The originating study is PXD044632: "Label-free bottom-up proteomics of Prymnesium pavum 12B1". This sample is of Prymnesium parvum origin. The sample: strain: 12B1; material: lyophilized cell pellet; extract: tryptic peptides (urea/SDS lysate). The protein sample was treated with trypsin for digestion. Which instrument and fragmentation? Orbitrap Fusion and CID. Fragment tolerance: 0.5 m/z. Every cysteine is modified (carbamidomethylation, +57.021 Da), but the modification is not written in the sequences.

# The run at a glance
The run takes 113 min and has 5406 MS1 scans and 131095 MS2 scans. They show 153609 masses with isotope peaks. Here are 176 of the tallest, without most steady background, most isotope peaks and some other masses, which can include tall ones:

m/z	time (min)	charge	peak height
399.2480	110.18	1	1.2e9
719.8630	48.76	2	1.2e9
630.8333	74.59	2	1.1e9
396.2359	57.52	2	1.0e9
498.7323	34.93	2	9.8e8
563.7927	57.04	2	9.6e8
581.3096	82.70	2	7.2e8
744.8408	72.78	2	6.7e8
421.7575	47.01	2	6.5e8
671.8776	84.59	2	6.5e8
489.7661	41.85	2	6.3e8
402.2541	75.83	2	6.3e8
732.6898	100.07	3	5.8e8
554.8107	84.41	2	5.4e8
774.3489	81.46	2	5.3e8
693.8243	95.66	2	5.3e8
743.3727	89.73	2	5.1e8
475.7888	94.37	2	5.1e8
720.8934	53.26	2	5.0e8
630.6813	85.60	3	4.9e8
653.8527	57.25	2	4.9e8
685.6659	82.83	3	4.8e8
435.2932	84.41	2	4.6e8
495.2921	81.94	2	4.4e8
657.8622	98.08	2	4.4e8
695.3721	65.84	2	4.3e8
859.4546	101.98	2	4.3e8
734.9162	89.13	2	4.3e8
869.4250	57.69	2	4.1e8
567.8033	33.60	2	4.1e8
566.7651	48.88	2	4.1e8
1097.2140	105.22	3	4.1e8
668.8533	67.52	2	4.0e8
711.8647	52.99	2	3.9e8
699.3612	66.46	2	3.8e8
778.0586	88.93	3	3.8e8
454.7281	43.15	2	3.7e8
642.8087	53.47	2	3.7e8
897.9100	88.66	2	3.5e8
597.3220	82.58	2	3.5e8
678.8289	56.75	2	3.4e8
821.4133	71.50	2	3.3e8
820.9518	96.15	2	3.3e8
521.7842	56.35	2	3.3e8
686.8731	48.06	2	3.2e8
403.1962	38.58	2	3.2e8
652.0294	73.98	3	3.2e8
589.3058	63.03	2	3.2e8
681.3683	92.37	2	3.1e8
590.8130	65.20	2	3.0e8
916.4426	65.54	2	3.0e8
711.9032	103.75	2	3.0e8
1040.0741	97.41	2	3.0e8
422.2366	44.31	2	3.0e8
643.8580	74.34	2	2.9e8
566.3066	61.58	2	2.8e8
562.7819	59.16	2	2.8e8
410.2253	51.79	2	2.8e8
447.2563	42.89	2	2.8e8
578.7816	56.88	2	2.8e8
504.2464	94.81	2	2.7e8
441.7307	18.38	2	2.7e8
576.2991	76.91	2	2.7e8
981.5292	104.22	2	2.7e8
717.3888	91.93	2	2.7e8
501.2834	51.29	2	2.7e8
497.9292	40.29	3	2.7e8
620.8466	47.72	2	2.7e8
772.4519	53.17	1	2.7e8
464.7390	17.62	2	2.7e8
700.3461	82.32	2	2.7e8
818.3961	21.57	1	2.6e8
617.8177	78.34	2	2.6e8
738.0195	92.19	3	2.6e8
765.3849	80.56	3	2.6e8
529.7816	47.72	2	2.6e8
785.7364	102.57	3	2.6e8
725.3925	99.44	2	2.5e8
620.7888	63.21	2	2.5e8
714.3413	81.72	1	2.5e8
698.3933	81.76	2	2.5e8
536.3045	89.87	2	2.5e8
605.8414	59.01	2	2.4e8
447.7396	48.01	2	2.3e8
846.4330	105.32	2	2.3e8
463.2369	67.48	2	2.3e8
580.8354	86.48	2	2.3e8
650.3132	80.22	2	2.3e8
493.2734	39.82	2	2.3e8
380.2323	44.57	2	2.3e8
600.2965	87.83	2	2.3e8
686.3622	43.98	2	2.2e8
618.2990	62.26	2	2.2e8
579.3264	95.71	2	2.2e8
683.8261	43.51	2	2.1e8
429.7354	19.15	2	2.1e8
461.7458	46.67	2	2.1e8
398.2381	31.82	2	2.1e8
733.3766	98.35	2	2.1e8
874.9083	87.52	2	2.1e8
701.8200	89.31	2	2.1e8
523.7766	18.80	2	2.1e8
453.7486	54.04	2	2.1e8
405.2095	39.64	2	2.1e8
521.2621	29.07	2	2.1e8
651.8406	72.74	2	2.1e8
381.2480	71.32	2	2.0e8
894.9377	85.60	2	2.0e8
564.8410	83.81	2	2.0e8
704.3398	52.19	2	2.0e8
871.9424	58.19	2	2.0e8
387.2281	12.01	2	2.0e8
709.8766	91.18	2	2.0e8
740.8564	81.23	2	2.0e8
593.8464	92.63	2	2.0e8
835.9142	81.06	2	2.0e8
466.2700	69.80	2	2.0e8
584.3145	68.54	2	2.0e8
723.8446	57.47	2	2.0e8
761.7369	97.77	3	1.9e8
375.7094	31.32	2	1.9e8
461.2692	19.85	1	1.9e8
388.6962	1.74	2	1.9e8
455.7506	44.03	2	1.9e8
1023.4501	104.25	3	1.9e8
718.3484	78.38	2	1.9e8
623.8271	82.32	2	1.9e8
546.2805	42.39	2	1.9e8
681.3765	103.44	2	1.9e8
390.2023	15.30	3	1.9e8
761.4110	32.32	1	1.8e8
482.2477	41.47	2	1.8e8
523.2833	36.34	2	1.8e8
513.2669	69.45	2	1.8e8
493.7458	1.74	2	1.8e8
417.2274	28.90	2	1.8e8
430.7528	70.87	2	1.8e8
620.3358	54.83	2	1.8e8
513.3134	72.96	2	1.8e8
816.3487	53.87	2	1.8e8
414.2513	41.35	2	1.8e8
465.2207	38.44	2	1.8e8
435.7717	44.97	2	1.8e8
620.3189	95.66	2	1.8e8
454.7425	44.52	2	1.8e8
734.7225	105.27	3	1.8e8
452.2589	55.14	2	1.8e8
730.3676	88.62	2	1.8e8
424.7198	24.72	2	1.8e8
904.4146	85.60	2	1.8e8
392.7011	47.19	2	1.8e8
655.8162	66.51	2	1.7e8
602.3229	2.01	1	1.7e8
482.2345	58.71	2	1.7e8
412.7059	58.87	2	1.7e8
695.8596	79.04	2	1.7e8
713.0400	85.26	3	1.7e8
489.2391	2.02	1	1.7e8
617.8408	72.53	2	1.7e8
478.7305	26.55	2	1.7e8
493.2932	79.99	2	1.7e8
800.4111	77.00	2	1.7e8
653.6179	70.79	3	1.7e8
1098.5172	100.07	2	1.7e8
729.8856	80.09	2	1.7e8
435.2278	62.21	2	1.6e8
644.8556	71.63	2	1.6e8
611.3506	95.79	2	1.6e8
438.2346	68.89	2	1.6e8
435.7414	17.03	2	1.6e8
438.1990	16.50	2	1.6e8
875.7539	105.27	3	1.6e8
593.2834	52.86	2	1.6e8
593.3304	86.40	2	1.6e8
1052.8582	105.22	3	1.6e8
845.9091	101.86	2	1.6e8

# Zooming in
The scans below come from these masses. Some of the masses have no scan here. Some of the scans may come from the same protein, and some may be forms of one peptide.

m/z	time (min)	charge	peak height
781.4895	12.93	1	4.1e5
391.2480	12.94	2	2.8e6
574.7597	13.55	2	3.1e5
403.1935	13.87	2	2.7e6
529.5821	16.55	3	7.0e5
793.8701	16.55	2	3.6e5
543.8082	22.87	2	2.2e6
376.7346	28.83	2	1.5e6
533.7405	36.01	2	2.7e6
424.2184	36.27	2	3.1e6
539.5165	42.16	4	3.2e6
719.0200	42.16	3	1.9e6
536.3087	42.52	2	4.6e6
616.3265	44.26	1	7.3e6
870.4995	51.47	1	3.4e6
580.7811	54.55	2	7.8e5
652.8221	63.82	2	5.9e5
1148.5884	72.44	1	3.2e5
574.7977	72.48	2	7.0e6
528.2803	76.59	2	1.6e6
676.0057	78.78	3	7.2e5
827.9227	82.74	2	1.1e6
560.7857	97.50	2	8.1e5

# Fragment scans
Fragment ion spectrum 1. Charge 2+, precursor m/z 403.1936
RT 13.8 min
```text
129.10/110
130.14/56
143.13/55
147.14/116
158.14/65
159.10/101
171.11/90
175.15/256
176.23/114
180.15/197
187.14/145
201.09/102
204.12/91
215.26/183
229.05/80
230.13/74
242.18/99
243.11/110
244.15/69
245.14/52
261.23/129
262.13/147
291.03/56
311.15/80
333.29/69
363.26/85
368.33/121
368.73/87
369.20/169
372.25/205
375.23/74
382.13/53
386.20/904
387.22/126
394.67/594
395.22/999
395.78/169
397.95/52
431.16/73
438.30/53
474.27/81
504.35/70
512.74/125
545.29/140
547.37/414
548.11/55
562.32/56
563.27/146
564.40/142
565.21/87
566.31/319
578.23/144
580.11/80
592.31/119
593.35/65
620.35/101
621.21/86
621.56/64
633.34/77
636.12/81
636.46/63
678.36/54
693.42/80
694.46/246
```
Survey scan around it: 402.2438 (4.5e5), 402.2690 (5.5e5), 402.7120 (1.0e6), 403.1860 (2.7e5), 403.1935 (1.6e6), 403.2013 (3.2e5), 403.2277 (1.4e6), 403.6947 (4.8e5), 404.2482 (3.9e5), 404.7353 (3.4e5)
Peak identities: -
ID: not identified

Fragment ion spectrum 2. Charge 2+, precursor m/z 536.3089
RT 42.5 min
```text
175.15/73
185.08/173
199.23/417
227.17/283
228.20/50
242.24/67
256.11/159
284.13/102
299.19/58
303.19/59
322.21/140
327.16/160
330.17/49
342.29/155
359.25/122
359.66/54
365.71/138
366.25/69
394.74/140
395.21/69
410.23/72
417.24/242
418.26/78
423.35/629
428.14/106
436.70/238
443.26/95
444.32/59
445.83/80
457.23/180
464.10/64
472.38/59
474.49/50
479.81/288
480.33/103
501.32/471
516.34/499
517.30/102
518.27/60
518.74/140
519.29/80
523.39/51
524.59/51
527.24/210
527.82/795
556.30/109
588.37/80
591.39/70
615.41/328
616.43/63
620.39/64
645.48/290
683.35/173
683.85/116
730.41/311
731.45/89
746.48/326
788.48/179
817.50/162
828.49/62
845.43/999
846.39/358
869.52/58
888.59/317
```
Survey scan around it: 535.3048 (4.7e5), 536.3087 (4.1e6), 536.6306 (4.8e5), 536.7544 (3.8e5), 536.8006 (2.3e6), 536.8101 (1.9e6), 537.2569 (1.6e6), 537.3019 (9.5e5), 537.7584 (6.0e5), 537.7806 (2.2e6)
Peak identities:
  175.15 y1 +R
  303.19 y2 +K
  417.24 y3 +N
  516.34 y4 +V
  615.41 y5 +V
  730.41 y6 +D
  365.71 y6^2
  845.43 y7 +D
  423.35 y7^2
  479.81 y8^2 +L
  227.17 b2 +LL
  342.29 b3 +D
  457.23 b4 +D
  556.30 b5 +V
  828.49 y7-17
  199.23 a2
  869.52 a8
  527.24 prec-18^2
  418.26 y3 13C
  517.30 y4 13C
  616.43 y5 13C
  731.45 y6 13C
  846.39 y7 13C
ID: LLDDVVNKR (confident, 99%)
Source protein: methionine synthase (AB1Y20_000608, A0AB34K906)

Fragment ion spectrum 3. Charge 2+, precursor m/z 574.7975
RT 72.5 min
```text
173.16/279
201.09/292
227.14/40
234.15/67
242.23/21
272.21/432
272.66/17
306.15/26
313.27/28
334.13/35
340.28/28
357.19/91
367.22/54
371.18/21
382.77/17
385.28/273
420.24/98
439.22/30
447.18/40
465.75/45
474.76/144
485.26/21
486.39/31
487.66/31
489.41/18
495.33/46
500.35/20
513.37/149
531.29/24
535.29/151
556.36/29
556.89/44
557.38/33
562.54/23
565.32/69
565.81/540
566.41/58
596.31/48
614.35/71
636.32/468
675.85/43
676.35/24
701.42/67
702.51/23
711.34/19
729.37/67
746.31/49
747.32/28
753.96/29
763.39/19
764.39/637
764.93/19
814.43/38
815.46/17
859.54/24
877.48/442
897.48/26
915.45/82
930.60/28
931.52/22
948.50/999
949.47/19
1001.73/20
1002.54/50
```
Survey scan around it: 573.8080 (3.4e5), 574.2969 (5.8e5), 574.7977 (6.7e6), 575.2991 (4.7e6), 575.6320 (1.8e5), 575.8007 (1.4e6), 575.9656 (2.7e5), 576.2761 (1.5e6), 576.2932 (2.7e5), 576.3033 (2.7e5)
Peak identities:
  234.15 y2 +SK
  420.24 y3 +W
  535.29 y4 +D
  636.32 y5 +T
  764.39 y6 +Q
  877.48 y7 +L
  439.22 y7^2
  948.50 y8 +A
  474.76 y8^2
  531.29 y9^2 +L
  201.09 b2 +SL
  272.21 b3 +A
  385.28 b4 +L
  513.37 b5 +Q
  614.35 b6 +T
  729.37 b7 +D
  915.45 b8 +W
  1002.54 b9 +S
  746.31 y6-18
  859.54 y7-18
  367.22 b4-18
  495.33 b5-18
  596.31 b6-18
  711.34 b7-18
  897.48 b8-18
  173.16 a2
  357.19 a4
  701.42 a7
  565.81 prec-18^2
  949.47 y8 13C
ID: SLALQTDWSK (confident, 99%)
Source protein: methionine synthase (AB1Y20_000608, A0AB34K906)

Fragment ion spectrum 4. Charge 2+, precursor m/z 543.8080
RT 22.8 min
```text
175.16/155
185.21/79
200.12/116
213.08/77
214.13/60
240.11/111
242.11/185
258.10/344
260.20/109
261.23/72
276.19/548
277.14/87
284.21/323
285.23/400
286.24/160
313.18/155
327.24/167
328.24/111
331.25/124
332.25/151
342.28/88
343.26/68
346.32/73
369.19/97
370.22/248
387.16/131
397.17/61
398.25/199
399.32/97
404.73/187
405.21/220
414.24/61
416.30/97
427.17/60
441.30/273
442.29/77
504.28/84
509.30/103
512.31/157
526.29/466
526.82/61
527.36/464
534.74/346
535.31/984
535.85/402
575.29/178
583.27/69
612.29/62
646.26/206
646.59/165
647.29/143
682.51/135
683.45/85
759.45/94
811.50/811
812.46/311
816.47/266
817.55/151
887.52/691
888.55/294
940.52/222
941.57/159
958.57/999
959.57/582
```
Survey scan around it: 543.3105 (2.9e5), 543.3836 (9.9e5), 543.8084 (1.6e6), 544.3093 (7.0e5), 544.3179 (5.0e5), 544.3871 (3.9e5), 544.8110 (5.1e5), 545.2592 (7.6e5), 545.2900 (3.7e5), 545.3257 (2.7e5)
Peak identities:
  276.19 y2 +EK
  405.21 y3 +E
  504.28 y4 +V
  575.29 y5 +A
  646.26 y6 +A
  759.45 y7 +L
  816.47 y8 +G
  887.52 y9 +A
  958.57 y10 +A
  200.12 b2 +KA
  328.24 b4 +AG
  441.30 b5 +L
  512.31 b6 +A
  583.27 b7 +A
  682.51 b8 +V
  811.50 b9 +E
  940.52 b10 +E
  387.16 y3-18
  534.74 prec-18^2
  442.29 b5 13C
  812.46 b9 13C
  817.55 y8 13C
  888.55 y9 13C
  941.57 b10 13C
  959.57 y10 13C
ID: KAAGLAAVEEK (confident, 99%)
Source protein: methionine synthase (AB1Y20_000608, A0AB34K906)

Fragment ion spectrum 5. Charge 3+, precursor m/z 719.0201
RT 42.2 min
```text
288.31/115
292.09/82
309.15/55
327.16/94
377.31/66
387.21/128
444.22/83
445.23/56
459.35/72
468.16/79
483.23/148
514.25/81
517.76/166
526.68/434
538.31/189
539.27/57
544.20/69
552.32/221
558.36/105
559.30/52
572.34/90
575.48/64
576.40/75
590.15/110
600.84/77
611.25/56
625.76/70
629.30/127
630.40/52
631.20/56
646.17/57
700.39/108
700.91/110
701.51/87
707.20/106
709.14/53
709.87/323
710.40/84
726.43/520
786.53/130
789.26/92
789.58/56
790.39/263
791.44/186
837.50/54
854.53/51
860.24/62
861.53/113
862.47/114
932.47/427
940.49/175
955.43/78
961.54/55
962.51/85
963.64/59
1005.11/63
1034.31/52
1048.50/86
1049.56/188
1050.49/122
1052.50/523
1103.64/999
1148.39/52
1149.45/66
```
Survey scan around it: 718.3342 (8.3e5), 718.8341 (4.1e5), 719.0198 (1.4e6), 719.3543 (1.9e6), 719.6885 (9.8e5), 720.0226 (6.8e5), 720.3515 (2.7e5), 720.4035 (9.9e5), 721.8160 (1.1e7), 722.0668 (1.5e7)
Peak identities:
  377.31 y3 +TEK
  514.25 y4 +H
  629.30 y5 +D
  726.43 y6 +P
  854.53 y7 +Q
  955.43 y8 +T
  1052.50 y9 +P
  526.68 y9^2
  932.47 y17^2
  292.09 b2 +YQ
  786.53 b7
  1103.64 b10 +PGY
  552.32 b10^2
  600.84 b11^2 +P
  1005.11 b18^2
  611.25 y5-18
  837.50 y7-17
  517.76 y9-18^2
  444.22 b4-18
  940.49 b9 or b17^2
  630.40 y5 13C
ID: YQGIRPAPGYPTQPDHTEK (confident, 99%)
Source protein: methionine synthase (AB1Y20_000608, A0AB34K906)

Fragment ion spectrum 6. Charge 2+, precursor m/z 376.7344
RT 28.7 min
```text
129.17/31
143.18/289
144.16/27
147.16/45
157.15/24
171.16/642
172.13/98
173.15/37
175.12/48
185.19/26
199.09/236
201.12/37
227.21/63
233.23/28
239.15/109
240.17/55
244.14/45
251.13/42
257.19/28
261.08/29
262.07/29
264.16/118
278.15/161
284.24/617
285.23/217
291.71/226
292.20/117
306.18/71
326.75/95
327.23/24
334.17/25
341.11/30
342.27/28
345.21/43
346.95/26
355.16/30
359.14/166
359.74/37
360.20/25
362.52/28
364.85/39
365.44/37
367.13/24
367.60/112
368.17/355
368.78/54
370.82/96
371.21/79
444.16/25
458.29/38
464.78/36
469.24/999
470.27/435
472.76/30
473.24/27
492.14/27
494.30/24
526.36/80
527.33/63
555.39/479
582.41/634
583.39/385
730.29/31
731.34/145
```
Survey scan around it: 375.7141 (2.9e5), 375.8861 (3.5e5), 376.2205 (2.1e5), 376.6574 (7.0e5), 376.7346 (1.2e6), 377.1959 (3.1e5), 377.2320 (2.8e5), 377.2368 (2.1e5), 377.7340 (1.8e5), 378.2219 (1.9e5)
Peak identities:
  147.16 y1 +K
  244.14 y2 +P
  469.24 y4 +PQ
  582.41 y5 +I
  291.71 y5^2
  171.16 b2 +AV
  284.24 b3 +I
  129.17 y1-18
  227.21 y2-17
  143.18 a2
  368.17 prec-18^2
  470.27 y4 13C
ID: AVIPQPK (probable, 95%)
Source protein: methionine synthase (AB1Y20_000608, A0AB34K906)

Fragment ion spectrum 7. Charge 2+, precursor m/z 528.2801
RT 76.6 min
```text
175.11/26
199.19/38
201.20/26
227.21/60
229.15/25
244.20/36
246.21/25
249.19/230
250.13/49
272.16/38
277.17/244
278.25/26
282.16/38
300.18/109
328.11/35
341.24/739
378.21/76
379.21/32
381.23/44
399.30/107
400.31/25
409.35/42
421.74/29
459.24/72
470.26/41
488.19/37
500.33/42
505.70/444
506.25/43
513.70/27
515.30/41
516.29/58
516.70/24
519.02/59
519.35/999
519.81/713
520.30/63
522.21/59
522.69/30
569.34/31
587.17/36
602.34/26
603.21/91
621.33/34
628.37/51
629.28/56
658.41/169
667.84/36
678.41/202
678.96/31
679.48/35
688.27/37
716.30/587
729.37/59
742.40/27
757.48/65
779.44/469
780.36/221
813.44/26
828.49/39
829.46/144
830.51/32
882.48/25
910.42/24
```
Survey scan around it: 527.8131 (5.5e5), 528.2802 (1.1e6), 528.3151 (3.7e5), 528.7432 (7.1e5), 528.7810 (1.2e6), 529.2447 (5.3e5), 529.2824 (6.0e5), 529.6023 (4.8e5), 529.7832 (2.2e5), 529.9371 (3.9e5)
Peak identities:
  246.21 y2 +VK
  621.33 y5 +PMF
  678.41 y6 +G
  779.44 y7 +T
  277.17 b2 +LY
  378.21 b3 +T
  229.15 y2-17
  249.19 a2
  519.35 prec-18^2
  780.36 y7 13C
ID: LYTGPMFVK (unlikely, 35%)
Source protein: NAD(P)(+)--arginine ADP-ribosyltransferase (AB1Y20_023064, A0AB34JG02), if the peptide is right

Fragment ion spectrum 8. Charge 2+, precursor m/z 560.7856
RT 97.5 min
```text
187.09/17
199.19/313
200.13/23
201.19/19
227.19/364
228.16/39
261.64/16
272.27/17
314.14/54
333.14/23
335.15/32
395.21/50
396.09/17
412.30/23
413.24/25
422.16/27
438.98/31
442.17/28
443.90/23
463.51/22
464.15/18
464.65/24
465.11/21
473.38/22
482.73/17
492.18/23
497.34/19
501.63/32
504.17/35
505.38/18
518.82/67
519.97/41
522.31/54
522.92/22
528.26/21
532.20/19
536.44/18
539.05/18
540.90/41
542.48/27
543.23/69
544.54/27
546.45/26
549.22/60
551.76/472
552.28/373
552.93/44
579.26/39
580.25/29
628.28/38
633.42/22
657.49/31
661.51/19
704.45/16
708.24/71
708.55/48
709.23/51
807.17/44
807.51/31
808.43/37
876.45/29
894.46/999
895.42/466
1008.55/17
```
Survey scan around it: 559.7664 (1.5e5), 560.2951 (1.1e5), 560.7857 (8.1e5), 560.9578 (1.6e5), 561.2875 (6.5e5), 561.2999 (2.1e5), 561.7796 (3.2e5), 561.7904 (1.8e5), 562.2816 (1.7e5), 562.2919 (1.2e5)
Peak identities:
  333.14 y2 +WK
  579.26 y4 +DM
  708.24 y5 +E
  807.51 y6 +V
  894.46 y7 +S
  227.19 b2 +LL
  314.14 b3 +S
  413.24 b4 +V
  542.48 b5 +E
  657.49 b6 +D
  876.45 y7-18
  199.19 a2
  551.76 prec-18^2
  895.42 y7 13C
ID: LLSVEDMWK (confident, 99%)
Source protein: NAD(P)(+)--arginine ADP-ribosyltransferase (AB1Y20_023064, A0AB34JG02)

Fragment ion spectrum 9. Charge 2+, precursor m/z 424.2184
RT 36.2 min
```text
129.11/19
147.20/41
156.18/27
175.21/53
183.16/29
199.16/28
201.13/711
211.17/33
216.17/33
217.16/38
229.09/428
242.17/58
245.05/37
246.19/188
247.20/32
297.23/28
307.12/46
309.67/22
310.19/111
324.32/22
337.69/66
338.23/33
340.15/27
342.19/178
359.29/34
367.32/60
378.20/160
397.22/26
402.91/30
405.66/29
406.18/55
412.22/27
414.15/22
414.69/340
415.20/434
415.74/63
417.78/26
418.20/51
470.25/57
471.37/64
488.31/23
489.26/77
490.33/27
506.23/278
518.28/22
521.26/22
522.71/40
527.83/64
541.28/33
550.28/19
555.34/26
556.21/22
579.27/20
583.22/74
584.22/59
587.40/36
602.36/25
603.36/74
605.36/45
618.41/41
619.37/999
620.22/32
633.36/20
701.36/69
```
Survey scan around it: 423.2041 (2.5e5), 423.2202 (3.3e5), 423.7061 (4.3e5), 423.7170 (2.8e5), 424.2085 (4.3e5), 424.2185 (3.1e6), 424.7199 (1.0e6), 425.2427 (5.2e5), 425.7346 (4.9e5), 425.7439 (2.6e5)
Peak identities:
  147.20 y1 +K
  307.12 y2 +C
  378.20 y3 +A
  506.23 y4 +Q
  619.37 y5 +L
  310.19 y5^2
  229.09 b2 +DI
  342.19 b3 +L
  470.25 b4 +Q
  541.28 b5 +A
  701.36 b6 +C
  129.11 y1-18
  489.26 y4-17
  211.17 b2-18
  201.13 a2
  415.20 prec-18^2
  490.33 y4-17 13C
  620.22 y5 13C
ID: DILQACK (confident, 99%)
Source protein: methionine synthase (AB1Y20_000608, A0AB34K906)

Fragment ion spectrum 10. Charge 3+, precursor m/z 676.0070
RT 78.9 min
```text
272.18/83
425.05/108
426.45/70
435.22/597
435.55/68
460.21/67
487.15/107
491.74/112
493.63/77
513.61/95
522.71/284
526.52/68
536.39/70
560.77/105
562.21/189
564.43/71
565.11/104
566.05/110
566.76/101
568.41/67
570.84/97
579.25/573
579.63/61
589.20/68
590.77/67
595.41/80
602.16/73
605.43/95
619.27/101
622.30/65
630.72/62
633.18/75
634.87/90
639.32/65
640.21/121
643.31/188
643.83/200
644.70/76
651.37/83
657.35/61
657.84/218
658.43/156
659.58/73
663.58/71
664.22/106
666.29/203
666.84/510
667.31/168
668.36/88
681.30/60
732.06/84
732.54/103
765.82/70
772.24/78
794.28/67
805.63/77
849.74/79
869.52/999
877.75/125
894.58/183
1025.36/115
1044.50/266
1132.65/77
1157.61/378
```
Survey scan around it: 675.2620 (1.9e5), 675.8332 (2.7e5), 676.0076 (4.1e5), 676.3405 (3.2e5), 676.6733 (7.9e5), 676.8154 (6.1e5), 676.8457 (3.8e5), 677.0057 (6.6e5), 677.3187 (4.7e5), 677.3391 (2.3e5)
Peak identities:
  272.18 y2 +PR
  658.43 y6
  772.24 y7 +N
  869.52 y8 +P
  435.22 y8^2
  491.74 y9^2 +L
  765.82 y15^2
  487.15 b9^2
  1044.50 b10 +A
  522.71 b10^2
  1157.61 b11 +L
  579.25 b11^2
  659.58 y6 13C
ID: MNLHPPPDAALPNDTGLPR (probable, 90%)
Source protein: Protein ENHANCED DISEASE RESISTANCE 2 C-terminal domain-containing protein (AB1Y20_003502, A0AB34JD44)

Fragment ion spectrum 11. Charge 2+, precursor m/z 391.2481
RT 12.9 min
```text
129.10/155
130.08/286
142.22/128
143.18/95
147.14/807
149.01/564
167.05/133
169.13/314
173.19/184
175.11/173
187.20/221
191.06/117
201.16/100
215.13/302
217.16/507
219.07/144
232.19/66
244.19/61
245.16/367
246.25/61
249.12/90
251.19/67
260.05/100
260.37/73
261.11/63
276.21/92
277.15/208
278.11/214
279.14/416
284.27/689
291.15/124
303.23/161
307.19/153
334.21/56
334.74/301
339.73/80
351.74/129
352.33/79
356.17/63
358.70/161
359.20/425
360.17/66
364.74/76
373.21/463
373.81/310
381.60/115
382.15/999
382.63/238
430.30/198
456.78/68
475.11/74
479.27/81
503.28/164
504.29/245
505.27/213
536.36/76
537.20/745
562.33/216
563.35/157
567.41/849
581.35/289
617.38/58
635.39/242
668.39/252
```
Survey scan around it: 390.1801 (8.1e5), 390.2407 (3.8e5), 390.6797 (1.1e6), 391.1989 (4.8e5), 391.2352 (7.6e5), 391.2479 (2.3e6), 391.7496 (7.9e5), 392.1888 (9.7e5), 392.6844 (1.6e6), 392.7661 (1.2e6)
Peak identities:
  147.14 y1 +K
  359.20 y3 +LV
  430.30 y4 +A
  567.41 y5 +H
  284.27 y5^2
  668.39 y6 +T
  334.74 y6^2
  215.13 b2 +LT
  352.33 b3 +H
  536.36 b5 +AL
  635.39 b6 +V
  129.10 y1-18
  130.08 y1-17
  334.21 b3-18
  617.38 b6-18
  187.20 a2
  382.15 prec-18^2
  360.17 y3 13C
ID: LTHALVK (confident, 99%)
Source protein: methionine synthase (AB1Y20_000608, A0AB34K906)

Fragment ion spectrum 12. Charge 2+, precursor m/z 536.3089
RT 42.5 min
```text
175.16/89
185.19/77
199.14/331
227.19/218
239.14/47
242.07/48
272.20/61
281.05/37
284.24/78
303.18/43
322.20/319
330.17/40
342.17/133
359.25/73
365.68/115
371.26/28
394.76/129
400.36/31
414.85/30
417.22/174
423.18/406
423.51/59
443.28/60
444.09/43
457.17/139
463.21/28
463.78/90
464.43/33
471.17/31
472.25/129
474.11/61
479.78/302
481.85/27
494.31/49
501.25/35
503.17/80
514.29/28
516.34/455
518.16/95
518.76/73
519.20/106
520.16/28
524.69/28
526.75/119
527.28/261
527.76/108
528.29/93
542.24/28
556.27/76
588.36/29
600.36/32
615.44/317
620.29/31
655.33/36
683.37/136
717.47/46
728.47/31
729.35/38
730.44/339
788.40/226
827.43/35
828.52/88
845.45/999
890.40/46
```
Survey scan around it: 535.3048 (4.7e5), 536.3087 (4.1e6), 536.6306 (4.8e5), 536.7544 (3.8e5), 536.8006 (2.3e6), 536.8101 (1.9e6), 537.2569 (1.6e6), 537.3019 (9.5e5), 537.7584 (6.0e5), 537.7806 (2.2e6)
The same precursor as scan 2 and at about the same time. The peaks in common include that scan's y3, y4, y5, y6, y6^2, y7, y7^2 and y8^2.
Peak identities:
  175.16 y1 +R
  303.18 y2 +K
  417.22 y3 +N
  516.34 y4 +V
  615.44 y5 +V
  730.44 y6 +D
  365.68 y6^2
  845.45 y7 +D
  423.18 y7^2
  479.78 y8^2 +L
  227.19 b2 +LL
  342.17 b3 +D
  457.17 b4 +D
  556.27 b5 +V
  655.33 b6 +V
  827.43 y7-18
  828.52 y7-17
  199.14 a2
  527.28 prec-18^2
ID: LLDDVVNKR (confident, 99%)
Source protein: methionine synthase (AB1Y20_000608, A0AB34K906)

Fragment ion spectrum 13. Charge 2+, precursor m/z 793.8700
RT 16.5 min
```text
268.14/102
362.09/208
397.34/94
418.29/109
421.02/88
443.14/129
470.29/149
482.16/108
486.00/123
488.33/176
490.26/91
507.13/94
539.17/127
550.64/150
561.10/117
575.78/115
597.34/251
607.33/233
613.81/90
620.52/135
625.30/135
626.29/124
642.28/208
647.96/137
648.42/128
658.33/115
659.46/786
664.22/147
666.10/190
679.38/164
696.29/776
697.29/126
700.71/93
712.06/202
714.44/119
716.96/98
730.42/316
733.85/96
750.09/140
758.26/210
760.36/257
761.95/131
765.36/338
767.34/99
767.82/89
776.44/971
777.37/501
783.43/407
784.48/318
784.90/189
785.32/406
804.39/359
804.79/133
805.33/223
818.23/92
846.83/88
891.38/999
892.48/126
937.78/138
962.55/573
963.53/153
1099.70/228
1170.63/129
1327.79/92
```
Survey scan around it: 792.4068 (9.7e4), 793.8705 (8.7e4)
Peak identities:
  804.39 y10
  891.38 y11 +S
  962.55 y12 +A
  1099.70 y13 +H
  1170.63 y14 +A
  488.33 b5
  625.30 b6 +H
  696.29 b7 +A
  783.43 b8 +S
  470.29 b5-18
  607.33 b6-18
  765.36 b8-18
  597.34 a6
  620.52 b14^2 or y8
  785.32 prec-18^2
  697.29 b7 13C
  892.48 y11 13C
  963.53 y12 13C
ID: SESLAHASPSGGSASGGK (confident, 99%)
Source protein: NAD(P)(+)--arginine ADP-ribosyltransferase (AB1Y20_023064, A0AB34JG02)

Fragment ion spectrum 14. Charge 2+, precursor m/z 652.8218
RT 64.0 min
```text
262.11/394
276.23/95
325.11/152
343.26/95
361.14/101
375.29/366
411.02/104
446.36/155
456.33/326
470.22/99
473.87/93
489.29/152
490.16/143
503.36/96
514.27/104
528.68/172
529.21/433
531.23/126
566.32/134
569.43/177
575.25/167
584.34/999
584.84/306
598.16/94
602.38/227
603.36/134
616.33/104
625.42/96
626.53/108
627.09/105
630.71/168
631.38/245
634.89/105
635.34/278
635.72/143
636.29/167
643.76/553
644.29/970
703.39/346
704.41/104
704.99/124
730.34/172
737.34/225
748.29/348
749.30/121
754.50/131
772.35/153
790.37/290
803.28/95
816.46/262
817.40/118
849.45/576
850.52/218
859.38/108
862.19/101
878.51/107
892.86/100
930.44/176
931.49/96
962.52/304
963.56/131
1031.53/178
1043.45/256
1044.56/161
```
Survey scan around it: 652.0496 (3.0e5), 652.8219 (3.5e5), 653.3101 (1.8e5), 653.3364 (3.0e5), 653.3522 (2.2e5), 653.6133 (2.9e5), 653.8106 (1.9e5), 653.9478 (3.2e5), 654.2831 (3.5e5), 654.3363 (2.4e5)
Peak identities:
  262.11 y2 +SR
  375.29 y3 +L
  446.36 y4 +A
  575.25 y5 +E
  703.39 y6 +Q
  816.46 y7 +L
  1031.53 y9 +SQ
  361.14 b4
  489.29 b5 +Q
  602.38 b6 +L
  730.34 b7 +Q
  859.38 b8 +E
  930.44 b9 +A
  1043.45 b10 +L
  584.34 b6-18
  644.29 prec-18^2
  704.41 y6 13C
  817.40 y7 13C
  931.49 b9 13C
  1044.56 b10 13C
ID: GSESQLQEALSR (confident, 99%)
Source protein: NAD(P)(+)--arginine ADP-ribosyltransferase (AB1Y20_023064, A0AB34JG02)

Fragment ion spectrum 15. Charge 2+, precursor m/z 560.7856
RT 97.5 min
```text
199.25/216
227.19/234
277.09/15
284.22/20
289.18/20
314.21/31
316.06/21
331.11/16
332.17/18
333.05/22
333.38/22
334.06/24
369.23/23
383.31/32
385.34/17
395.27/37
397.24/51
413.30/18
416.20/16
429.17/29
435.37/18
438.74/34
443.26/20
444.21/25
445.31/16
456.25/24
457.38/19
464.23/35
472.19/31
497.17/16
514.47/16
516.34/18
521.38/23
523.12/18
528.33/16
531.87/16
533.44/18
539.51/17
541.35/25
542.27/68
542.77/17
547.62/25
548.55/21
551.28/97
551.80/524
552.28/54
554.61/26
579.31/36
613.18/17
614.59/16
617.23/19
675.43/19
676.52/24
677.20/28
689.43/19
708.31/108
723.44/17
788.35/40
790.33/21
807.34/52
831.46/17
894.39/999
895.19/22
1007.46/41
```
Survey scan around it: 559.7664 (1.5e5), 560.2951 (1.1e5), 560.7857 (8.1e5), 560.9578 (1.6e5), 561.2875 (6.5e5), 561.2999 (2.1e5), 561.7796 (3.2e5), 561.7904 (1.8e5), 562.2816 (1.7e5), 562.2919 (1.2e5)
The same precursor as scan 8 and at about the same time. Shared peaks include scan 8's b2, b3, b5, y2, y4, y5, y6 and y7.
Peak identities:
  333.05 y2 +WK
  464.23 y3 +M
  579.31 y4 +D
  708.31 y5 +E
  807.34 y6 +V
  894.39 y7 +S
  1007.46 y8 +L
  227.19 b2 +LL
  314.21 b3 +S
  542.27 b5 +VE
  788.35 b7 +DM
  790.33 y6-17
  395.27 b4-18
  199.25 a2
  551.80 prec-18^2
  895.19 y7 13C
ID: LLSVEDMWK (confident, 99%)
Source protein: NAD(P)(+)--arginine ADP-ribosyltransferase (AB1Y20_023064, A0AB34JG02)

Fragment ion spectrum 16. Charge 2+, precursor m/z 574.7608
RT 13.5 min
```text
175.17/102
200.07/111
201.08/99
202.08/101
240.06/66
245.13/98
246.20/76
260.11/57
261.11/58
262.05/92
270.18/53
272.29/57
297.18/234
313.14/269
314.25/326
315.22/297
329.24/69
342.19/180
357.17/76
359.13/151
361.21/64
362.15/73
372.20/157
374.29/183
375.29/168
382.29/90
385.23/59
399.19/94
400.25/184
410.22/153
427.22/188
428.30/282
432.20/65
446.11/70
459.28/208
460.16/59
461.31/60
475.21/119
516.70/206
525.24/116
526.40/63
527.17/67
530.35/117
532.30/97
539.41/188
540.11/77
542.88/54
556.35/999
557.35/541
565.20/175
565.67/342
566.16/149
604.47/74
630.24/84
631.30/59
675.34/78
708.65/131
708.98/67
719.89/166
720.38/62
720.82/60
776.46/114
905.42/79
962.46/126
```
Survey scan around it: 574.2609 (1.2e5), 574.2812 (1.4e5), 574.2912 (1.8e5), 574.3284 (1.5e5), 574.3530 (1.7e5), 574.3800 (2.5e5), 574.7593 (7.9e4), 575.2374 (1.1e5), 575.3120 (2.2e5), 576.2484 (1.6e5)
Peak identities:
  175.17 y1 +R
  374.29 y3 +QA
  475.21 y4 +T
  604.47 y5 +E
  675.34 y6 +A
  905.42 y8 +DD
  962.46 y9 +G
  525.24 y10^2 +S
  359.13 b4
  357.17 y3-17
  527.17 b6-18
  446.11 a5
  565.67 prec-18^2
ID: VSGDDAETQAR (confident, 99%)
Source protein: Calponin-homology (CH) domain-containing protein (AB1Y20_021198, A0AB34JJ08)

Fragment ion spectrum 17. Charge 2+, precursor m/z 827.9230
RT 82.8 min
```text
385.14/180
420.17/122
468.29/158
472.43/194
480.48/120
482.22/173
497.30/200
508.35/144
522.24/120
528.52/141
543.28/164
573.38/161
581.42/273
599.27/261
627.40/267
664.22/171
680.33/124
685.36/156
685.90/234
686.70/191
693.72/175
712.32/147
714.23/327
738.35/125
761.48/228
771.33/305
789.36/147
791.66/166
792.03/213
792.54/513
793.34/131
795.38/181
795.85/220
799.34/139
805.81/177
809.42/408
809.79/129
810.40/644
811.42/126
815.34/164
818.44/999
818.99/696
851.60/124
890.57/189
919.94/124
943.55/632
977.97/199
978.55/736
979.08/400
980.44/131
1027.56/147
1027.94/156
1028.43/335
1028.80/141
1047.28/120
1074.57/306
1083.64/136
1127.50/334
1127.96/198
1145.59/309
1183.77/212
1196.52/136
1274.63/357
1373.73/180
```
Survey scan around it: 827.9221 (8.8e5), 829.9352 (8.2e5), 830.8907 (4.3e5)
Peak identities:
  543.28 y5
  943.55 y9
  1074.57 y10 +M
  1145.59 y11 +A
  573.38 y11^2
  1274.63 y12 +E
  1373.73 y13 +V
  771.33 y15^2 +PA
  581.42 b6
  712.32 b7 +M
  627.40 y6-17
  809.42 b8-18
  472.43 y4 or y9^2
  818.44 prec-18^2
ID: IPAVEAMDPSTASPLR (confident, 99%)
Source protein: NAD(P)(+)--arginine ADP-ribosyltransferase (AB1Y20_023064, A0AB34JG02)

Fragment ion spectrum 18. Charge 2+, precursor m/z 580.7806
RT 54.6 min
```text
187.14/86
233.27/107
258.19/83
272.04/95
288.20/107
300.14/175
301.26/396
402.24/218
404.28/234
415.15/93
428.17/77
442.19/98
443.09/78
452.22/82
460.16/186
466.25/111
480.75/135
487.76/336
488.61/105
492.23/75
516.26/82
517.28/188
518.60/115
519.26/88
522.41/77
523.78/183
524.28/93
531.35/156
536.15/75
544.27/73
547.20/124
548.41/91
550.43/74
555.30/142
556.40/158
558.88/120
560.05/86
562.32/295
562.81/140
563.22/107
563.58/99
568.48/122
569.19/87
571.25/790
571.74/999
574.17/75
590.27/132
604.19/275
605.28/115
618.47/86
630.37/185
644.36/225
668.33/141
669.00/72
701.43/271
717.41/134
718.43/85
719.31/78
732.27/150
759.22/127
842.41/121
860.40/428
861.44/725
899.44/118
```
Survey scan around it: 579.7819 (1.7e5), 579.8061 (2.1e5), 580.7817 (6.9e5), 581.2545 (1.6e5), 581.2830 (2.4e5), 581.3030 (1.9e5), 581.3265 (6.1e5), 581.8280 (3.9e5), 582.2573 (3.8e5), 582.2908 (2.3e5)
Peak identities:
  301.26 y3 +PGK
  402.24 y4 +T
  517.28 y5 +D
  630.37 y6 +L
  701.43 y7 +A
  861.44 y8 +C
  487.76 y9^2 +I
  187.14 b2 +DA
  300.14 b3 +I
  460.16 b4 +C
  531.35 b5 +A
  644.36 b6 +L
  860.40 b8 +DT
  442.19 b4-18
  842.41 b8-18
  571.74 prec-18^2
ID: DAICALDTPGK (confident, 99%)
Source protein: NAD(P)(+)--arginine ADP-ribosyltransferase (AB1Y20_023064, A0AB34JG02)

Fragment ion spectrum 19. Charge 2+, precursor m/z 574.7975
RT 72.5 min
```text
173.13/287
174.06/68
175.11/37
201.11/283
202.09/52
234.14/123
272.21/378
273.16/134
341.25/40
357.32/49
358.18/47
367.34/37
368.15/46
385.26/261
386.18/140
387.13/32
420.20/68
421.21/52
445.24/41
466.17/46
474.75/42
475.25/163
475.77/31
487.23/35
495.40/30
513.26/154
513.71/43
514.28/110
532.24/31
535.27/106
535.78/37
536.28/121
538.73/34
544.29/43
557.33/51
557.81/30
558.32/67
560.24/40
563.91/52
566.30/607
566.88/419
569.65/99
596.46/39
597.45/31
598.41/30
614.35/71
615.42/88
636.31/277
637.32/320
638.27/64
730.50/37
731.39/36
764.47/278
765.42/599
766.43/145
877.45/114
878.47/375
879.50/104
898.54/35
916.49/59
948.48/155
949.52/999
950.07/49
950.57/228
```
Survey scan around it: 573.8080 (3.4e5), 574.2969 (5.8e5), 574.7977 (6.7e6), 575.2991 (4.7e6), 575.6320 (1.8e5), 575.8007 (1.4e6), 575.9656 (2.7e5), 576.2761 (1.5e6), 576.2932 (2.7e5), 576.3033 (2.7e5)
Same precursor as scan 3 and at about the same time. The peaks in common include scan 3's y2, y3, y4, y5, y6, y7, y8 and y8^2.
Peak identities:
  234.14 y2 +SK
  420.20 y3 +W
  535.27 y4 +D
  636.31 y5 +T
  764.47 y6 +Q
  877.45 y7 +L
  948.48 y8 +A
  474.75 y8^2
  201.11 b2 +SL
  272.21 b3 +A
  385.26 b4 +L
  513.26 b5 +Q
  614.35 b6 +T
  367.34 b4-18
  495.40 b5-18
  173.13 a2
  357.32 a4
ID: SLALQTDWSK (confident, 99%)
Source protein: methionine synthase (AB1Y20_000608, A0AB34K906)

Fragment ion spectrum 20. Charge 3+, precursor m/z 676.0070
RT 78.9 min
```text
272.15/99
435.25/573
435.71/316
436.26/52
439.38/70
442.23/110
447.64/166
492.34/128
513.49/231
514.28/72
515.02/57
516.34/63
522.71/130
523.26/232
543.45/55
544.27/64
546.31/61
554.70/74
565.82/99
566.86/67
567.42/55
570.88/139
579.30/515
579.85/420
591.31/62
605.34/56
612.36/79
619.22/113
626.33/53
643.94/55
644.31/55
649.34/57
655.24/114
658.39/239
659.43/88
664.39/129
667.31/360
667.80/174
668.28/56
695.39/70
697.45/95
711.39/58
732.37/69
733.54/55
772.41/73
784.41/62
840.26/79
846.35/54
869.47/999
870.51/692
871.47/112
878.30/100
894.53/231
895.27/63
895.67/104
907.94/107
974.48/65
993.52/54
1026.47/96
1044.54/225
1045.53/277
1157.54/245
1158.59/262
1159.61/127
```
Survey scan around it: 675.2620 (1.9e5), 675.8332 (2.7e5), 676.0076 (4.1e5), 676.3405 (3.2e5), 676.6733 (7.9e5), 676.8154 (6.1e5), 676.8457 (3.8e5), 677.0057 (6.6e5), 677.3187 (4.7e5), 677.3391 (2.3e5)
The same precursor as scan 10 and at about the same time. Shared peaks include that scan's b10^2, b11, b11^2, y2, y6, y7, y8 and y8^2.
Peak identities:
  272.15 y2 +PR
  442.23 y4 +GL
  543.45 y5 +T
  658.39 y6 +D
  772.41 y7 +N
  869.47 y8 +P
  435.25 y8^2
  1044.54 b10
  522.71 b10^2
  1157.54 b11 +L
  579.30 b11^2
  878.30 b17^2
  1026.47 b10-18
  659.43 y6 13C
  870.51 y8 13C
ID: MNLHPPPDAALPNDTGLPR (probable, 90%)
Source protein: Protein ENHANCED DISEASE RESISTANCE 2 C-terminal domain-containing protein (AB1Y20_003502, A0AB34JD44)

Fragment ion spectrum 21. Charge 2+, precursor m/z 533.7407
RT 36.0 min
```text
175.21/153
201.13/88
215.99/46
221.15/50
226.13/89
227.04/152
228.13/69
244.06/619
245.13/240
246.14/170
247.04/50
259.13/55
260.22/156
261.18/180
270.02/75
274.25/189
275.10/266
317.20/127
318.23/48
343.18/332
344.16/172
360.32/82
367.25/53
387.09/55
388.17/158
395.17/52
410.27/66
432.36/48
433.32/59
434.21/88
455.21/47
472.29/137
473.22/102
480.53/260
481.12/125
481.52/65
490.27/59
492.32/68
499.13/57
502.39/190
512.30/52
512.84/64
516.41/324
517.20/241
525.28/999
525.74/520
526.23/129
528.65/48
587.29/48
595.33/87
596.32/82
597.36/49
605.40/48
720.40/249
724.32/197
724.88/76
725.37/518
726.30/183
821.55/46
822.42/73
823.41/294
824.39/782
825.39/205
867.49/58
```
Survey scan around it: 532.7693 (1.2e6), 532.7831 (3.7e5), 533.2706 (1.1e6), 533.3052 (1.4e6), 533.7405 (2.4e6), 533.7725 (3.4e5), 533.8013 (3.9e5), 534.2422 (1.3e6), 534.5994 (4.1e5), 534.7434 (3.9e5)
Peak identities:
  175.21 y1 +R
  246.14 y2 +A
  317.20 y3 +A
  595.33 y5 +DY
  724.32 y6 +E
  823.41 y7 +V
  244.06 b2 +DQ
  343.18 b3 +V
  472.29 b4 +E
  587.29 b5 +D
  226.13 b2-18
  227.04 b2-17
  455.21 b4-17
ID: DQVEDYAAR (confident, 99%)
Source protein: methionine synthase (AB1Y20_000608, A0AB34K906)

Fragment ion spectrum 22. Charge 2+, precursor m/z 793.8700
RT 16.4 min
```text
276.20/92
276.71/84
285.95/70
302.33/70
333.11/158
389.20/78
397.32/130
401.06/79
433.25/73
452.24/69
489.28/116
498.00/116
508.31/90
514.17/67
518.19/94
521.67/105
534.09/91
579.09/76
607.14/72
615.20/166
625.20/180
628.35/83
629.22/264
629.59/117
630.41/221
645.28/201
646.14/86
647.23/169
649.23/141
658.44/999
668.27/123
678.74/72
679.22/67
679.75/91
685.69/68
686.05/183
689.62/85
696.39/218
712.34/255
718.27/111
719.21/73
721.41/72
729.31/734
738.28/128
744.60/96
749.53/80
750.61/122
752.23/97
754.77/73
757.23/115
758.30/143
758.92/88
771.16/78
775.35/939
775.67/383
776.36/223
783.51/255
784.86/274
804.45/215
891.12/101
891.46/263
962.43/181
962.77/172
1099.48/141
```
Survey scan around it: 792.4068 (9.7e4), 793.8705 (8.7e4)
The same precursor as scan 13 and at about the same time. The peaks in common include scan 13's b6, b7, b8, y10, y11, y12 and y13.
Peak identities:
  804.45 y10
  891.46 y11 +S
  962.43 y12 +A
  1099.48 y13 +H
  686.05 y16^2 +SLA
  750.61 y17^2 +E
  625.20 b6
  696.39 b7 +A
  783.51 b8 +S
  489.28 y6-17
  285.95 b3-18
  607.14 b6-18
  276.20 a3
  389.20 a4
  668.27 a7
  784.86 prec-18^2
ID: SESLAHASPSGGSASGGK (probable, 90%)
Source protein: NAD(P)(+)--arginine ADP-ribosyltransferase (AB1Y20_023064, A0AB34JG02)

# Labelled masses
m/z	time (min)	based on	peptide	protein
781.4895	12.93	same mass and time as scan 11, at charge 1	LTHALVK	methionine synthase (A0AB34K906)
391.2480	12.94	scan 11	LTHALVK	methionine synthase (A0AB34K906)
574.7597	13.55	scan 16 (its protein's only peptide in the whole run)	VSGDDAETQAR	Calponin-homology (CH) domain-containing protein (A0AB34JJ08) (rests on one peptide)
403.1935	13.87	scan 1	unknown	-
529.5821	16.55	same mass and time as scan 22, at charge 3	SESLAHASPSGGSASGGK	NAD(P)(+)--arginine ADP-ribosyltransferase (A0AB34JG02)
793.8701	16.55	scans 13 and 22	SESLAHASPSGGSASGGK	NAD(P)(+)--arginine ADP-ribosyltransferase (A0AB34JG02)
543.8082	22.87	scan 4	KAAGLAAVEEK	methionine synthase (A0AB34K906)
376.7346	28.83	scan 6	AVIPQPK	methionine synthase (A0AB34K906)
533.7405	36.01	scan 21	DQVEDYAAR	methionine synthase (A0AB34K906)
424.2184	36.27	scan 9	DILQACK	methionine synthase (A0AB34K906)
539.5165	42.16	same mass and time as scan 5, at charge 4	YQGIRPAPGYPTQPDHTEK	methionine synthase (A0AB34K906)
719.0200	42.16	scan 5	YQGIRPAPGYPTQPDHTEK	methionine synthase (A0AB34K906)
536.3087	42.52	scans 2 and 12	LLDDVVNKR	methionine synthase (A0AB34K906)
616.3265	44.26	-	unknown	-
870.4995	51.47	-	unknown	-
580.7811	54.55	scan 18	DAICALDTPGK	NAD(P)(+)--arginine ADP-ribosyltransferase (A0AB34JG02)
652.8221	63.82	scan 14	GSESQLQEALSR	NAD(P)(+)--arginine ADP-ribosyltransferase (A0AB34JG02)
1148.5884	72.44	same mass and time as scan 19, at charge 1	SLALQTDWSK	methionine synthase (A0AB34K906)
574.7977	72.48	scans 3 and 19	SLALQTDWSK	methionine synthase (A0AB34K906)
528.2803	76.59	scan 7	LYTGPMFVK (only a guess)	NAD(P)(+)--arginine ADP-ribosyltransferase (A0AB34JG02), if the peptide is right
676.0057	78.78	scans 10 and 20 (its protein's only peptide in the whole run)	MNLHPPPDAALPNDTGLPR	Protein ENHANCED DISEASE RESISTANCE 2 C-terminal domain-containing protein (A0AB34JD44) (rests on one peptide)
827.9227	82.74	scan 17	IPAVEAMDPSTASPLR	NAD(P)(+)--arginine ADP-ribosyltransferase (A0AB34JG02)
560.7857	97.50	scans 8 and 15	LLSVEDMWK	NAD(P)(+)--arginine ADP-ribosyltransferase (A0AB34JG02)

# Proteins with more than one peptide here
- Scans 2, 3, 4, 5, 6, 9, 11, 12, 19 and 21: 8 peptides of methionine synthase (AB1Y20_000608, A0AB34K906). These scans cover residues 755-761, 840-850, 894-900, 1018-1034, 1096-1104, 1243-1261 and 1311-1319 of its 1341 residues.
- Scans 8, 13, 14, 15, 17, 18 and 22: 5 peptides of NAD(P)(+)--arginine ADP-ribosyltransferase (AB1Y20_023064, A0AB34JG02). These scans cover residues 107-117, 144-161, 578-586, 894-909 and 939-950 of its 1245 residues. Scan 7 may belong here too.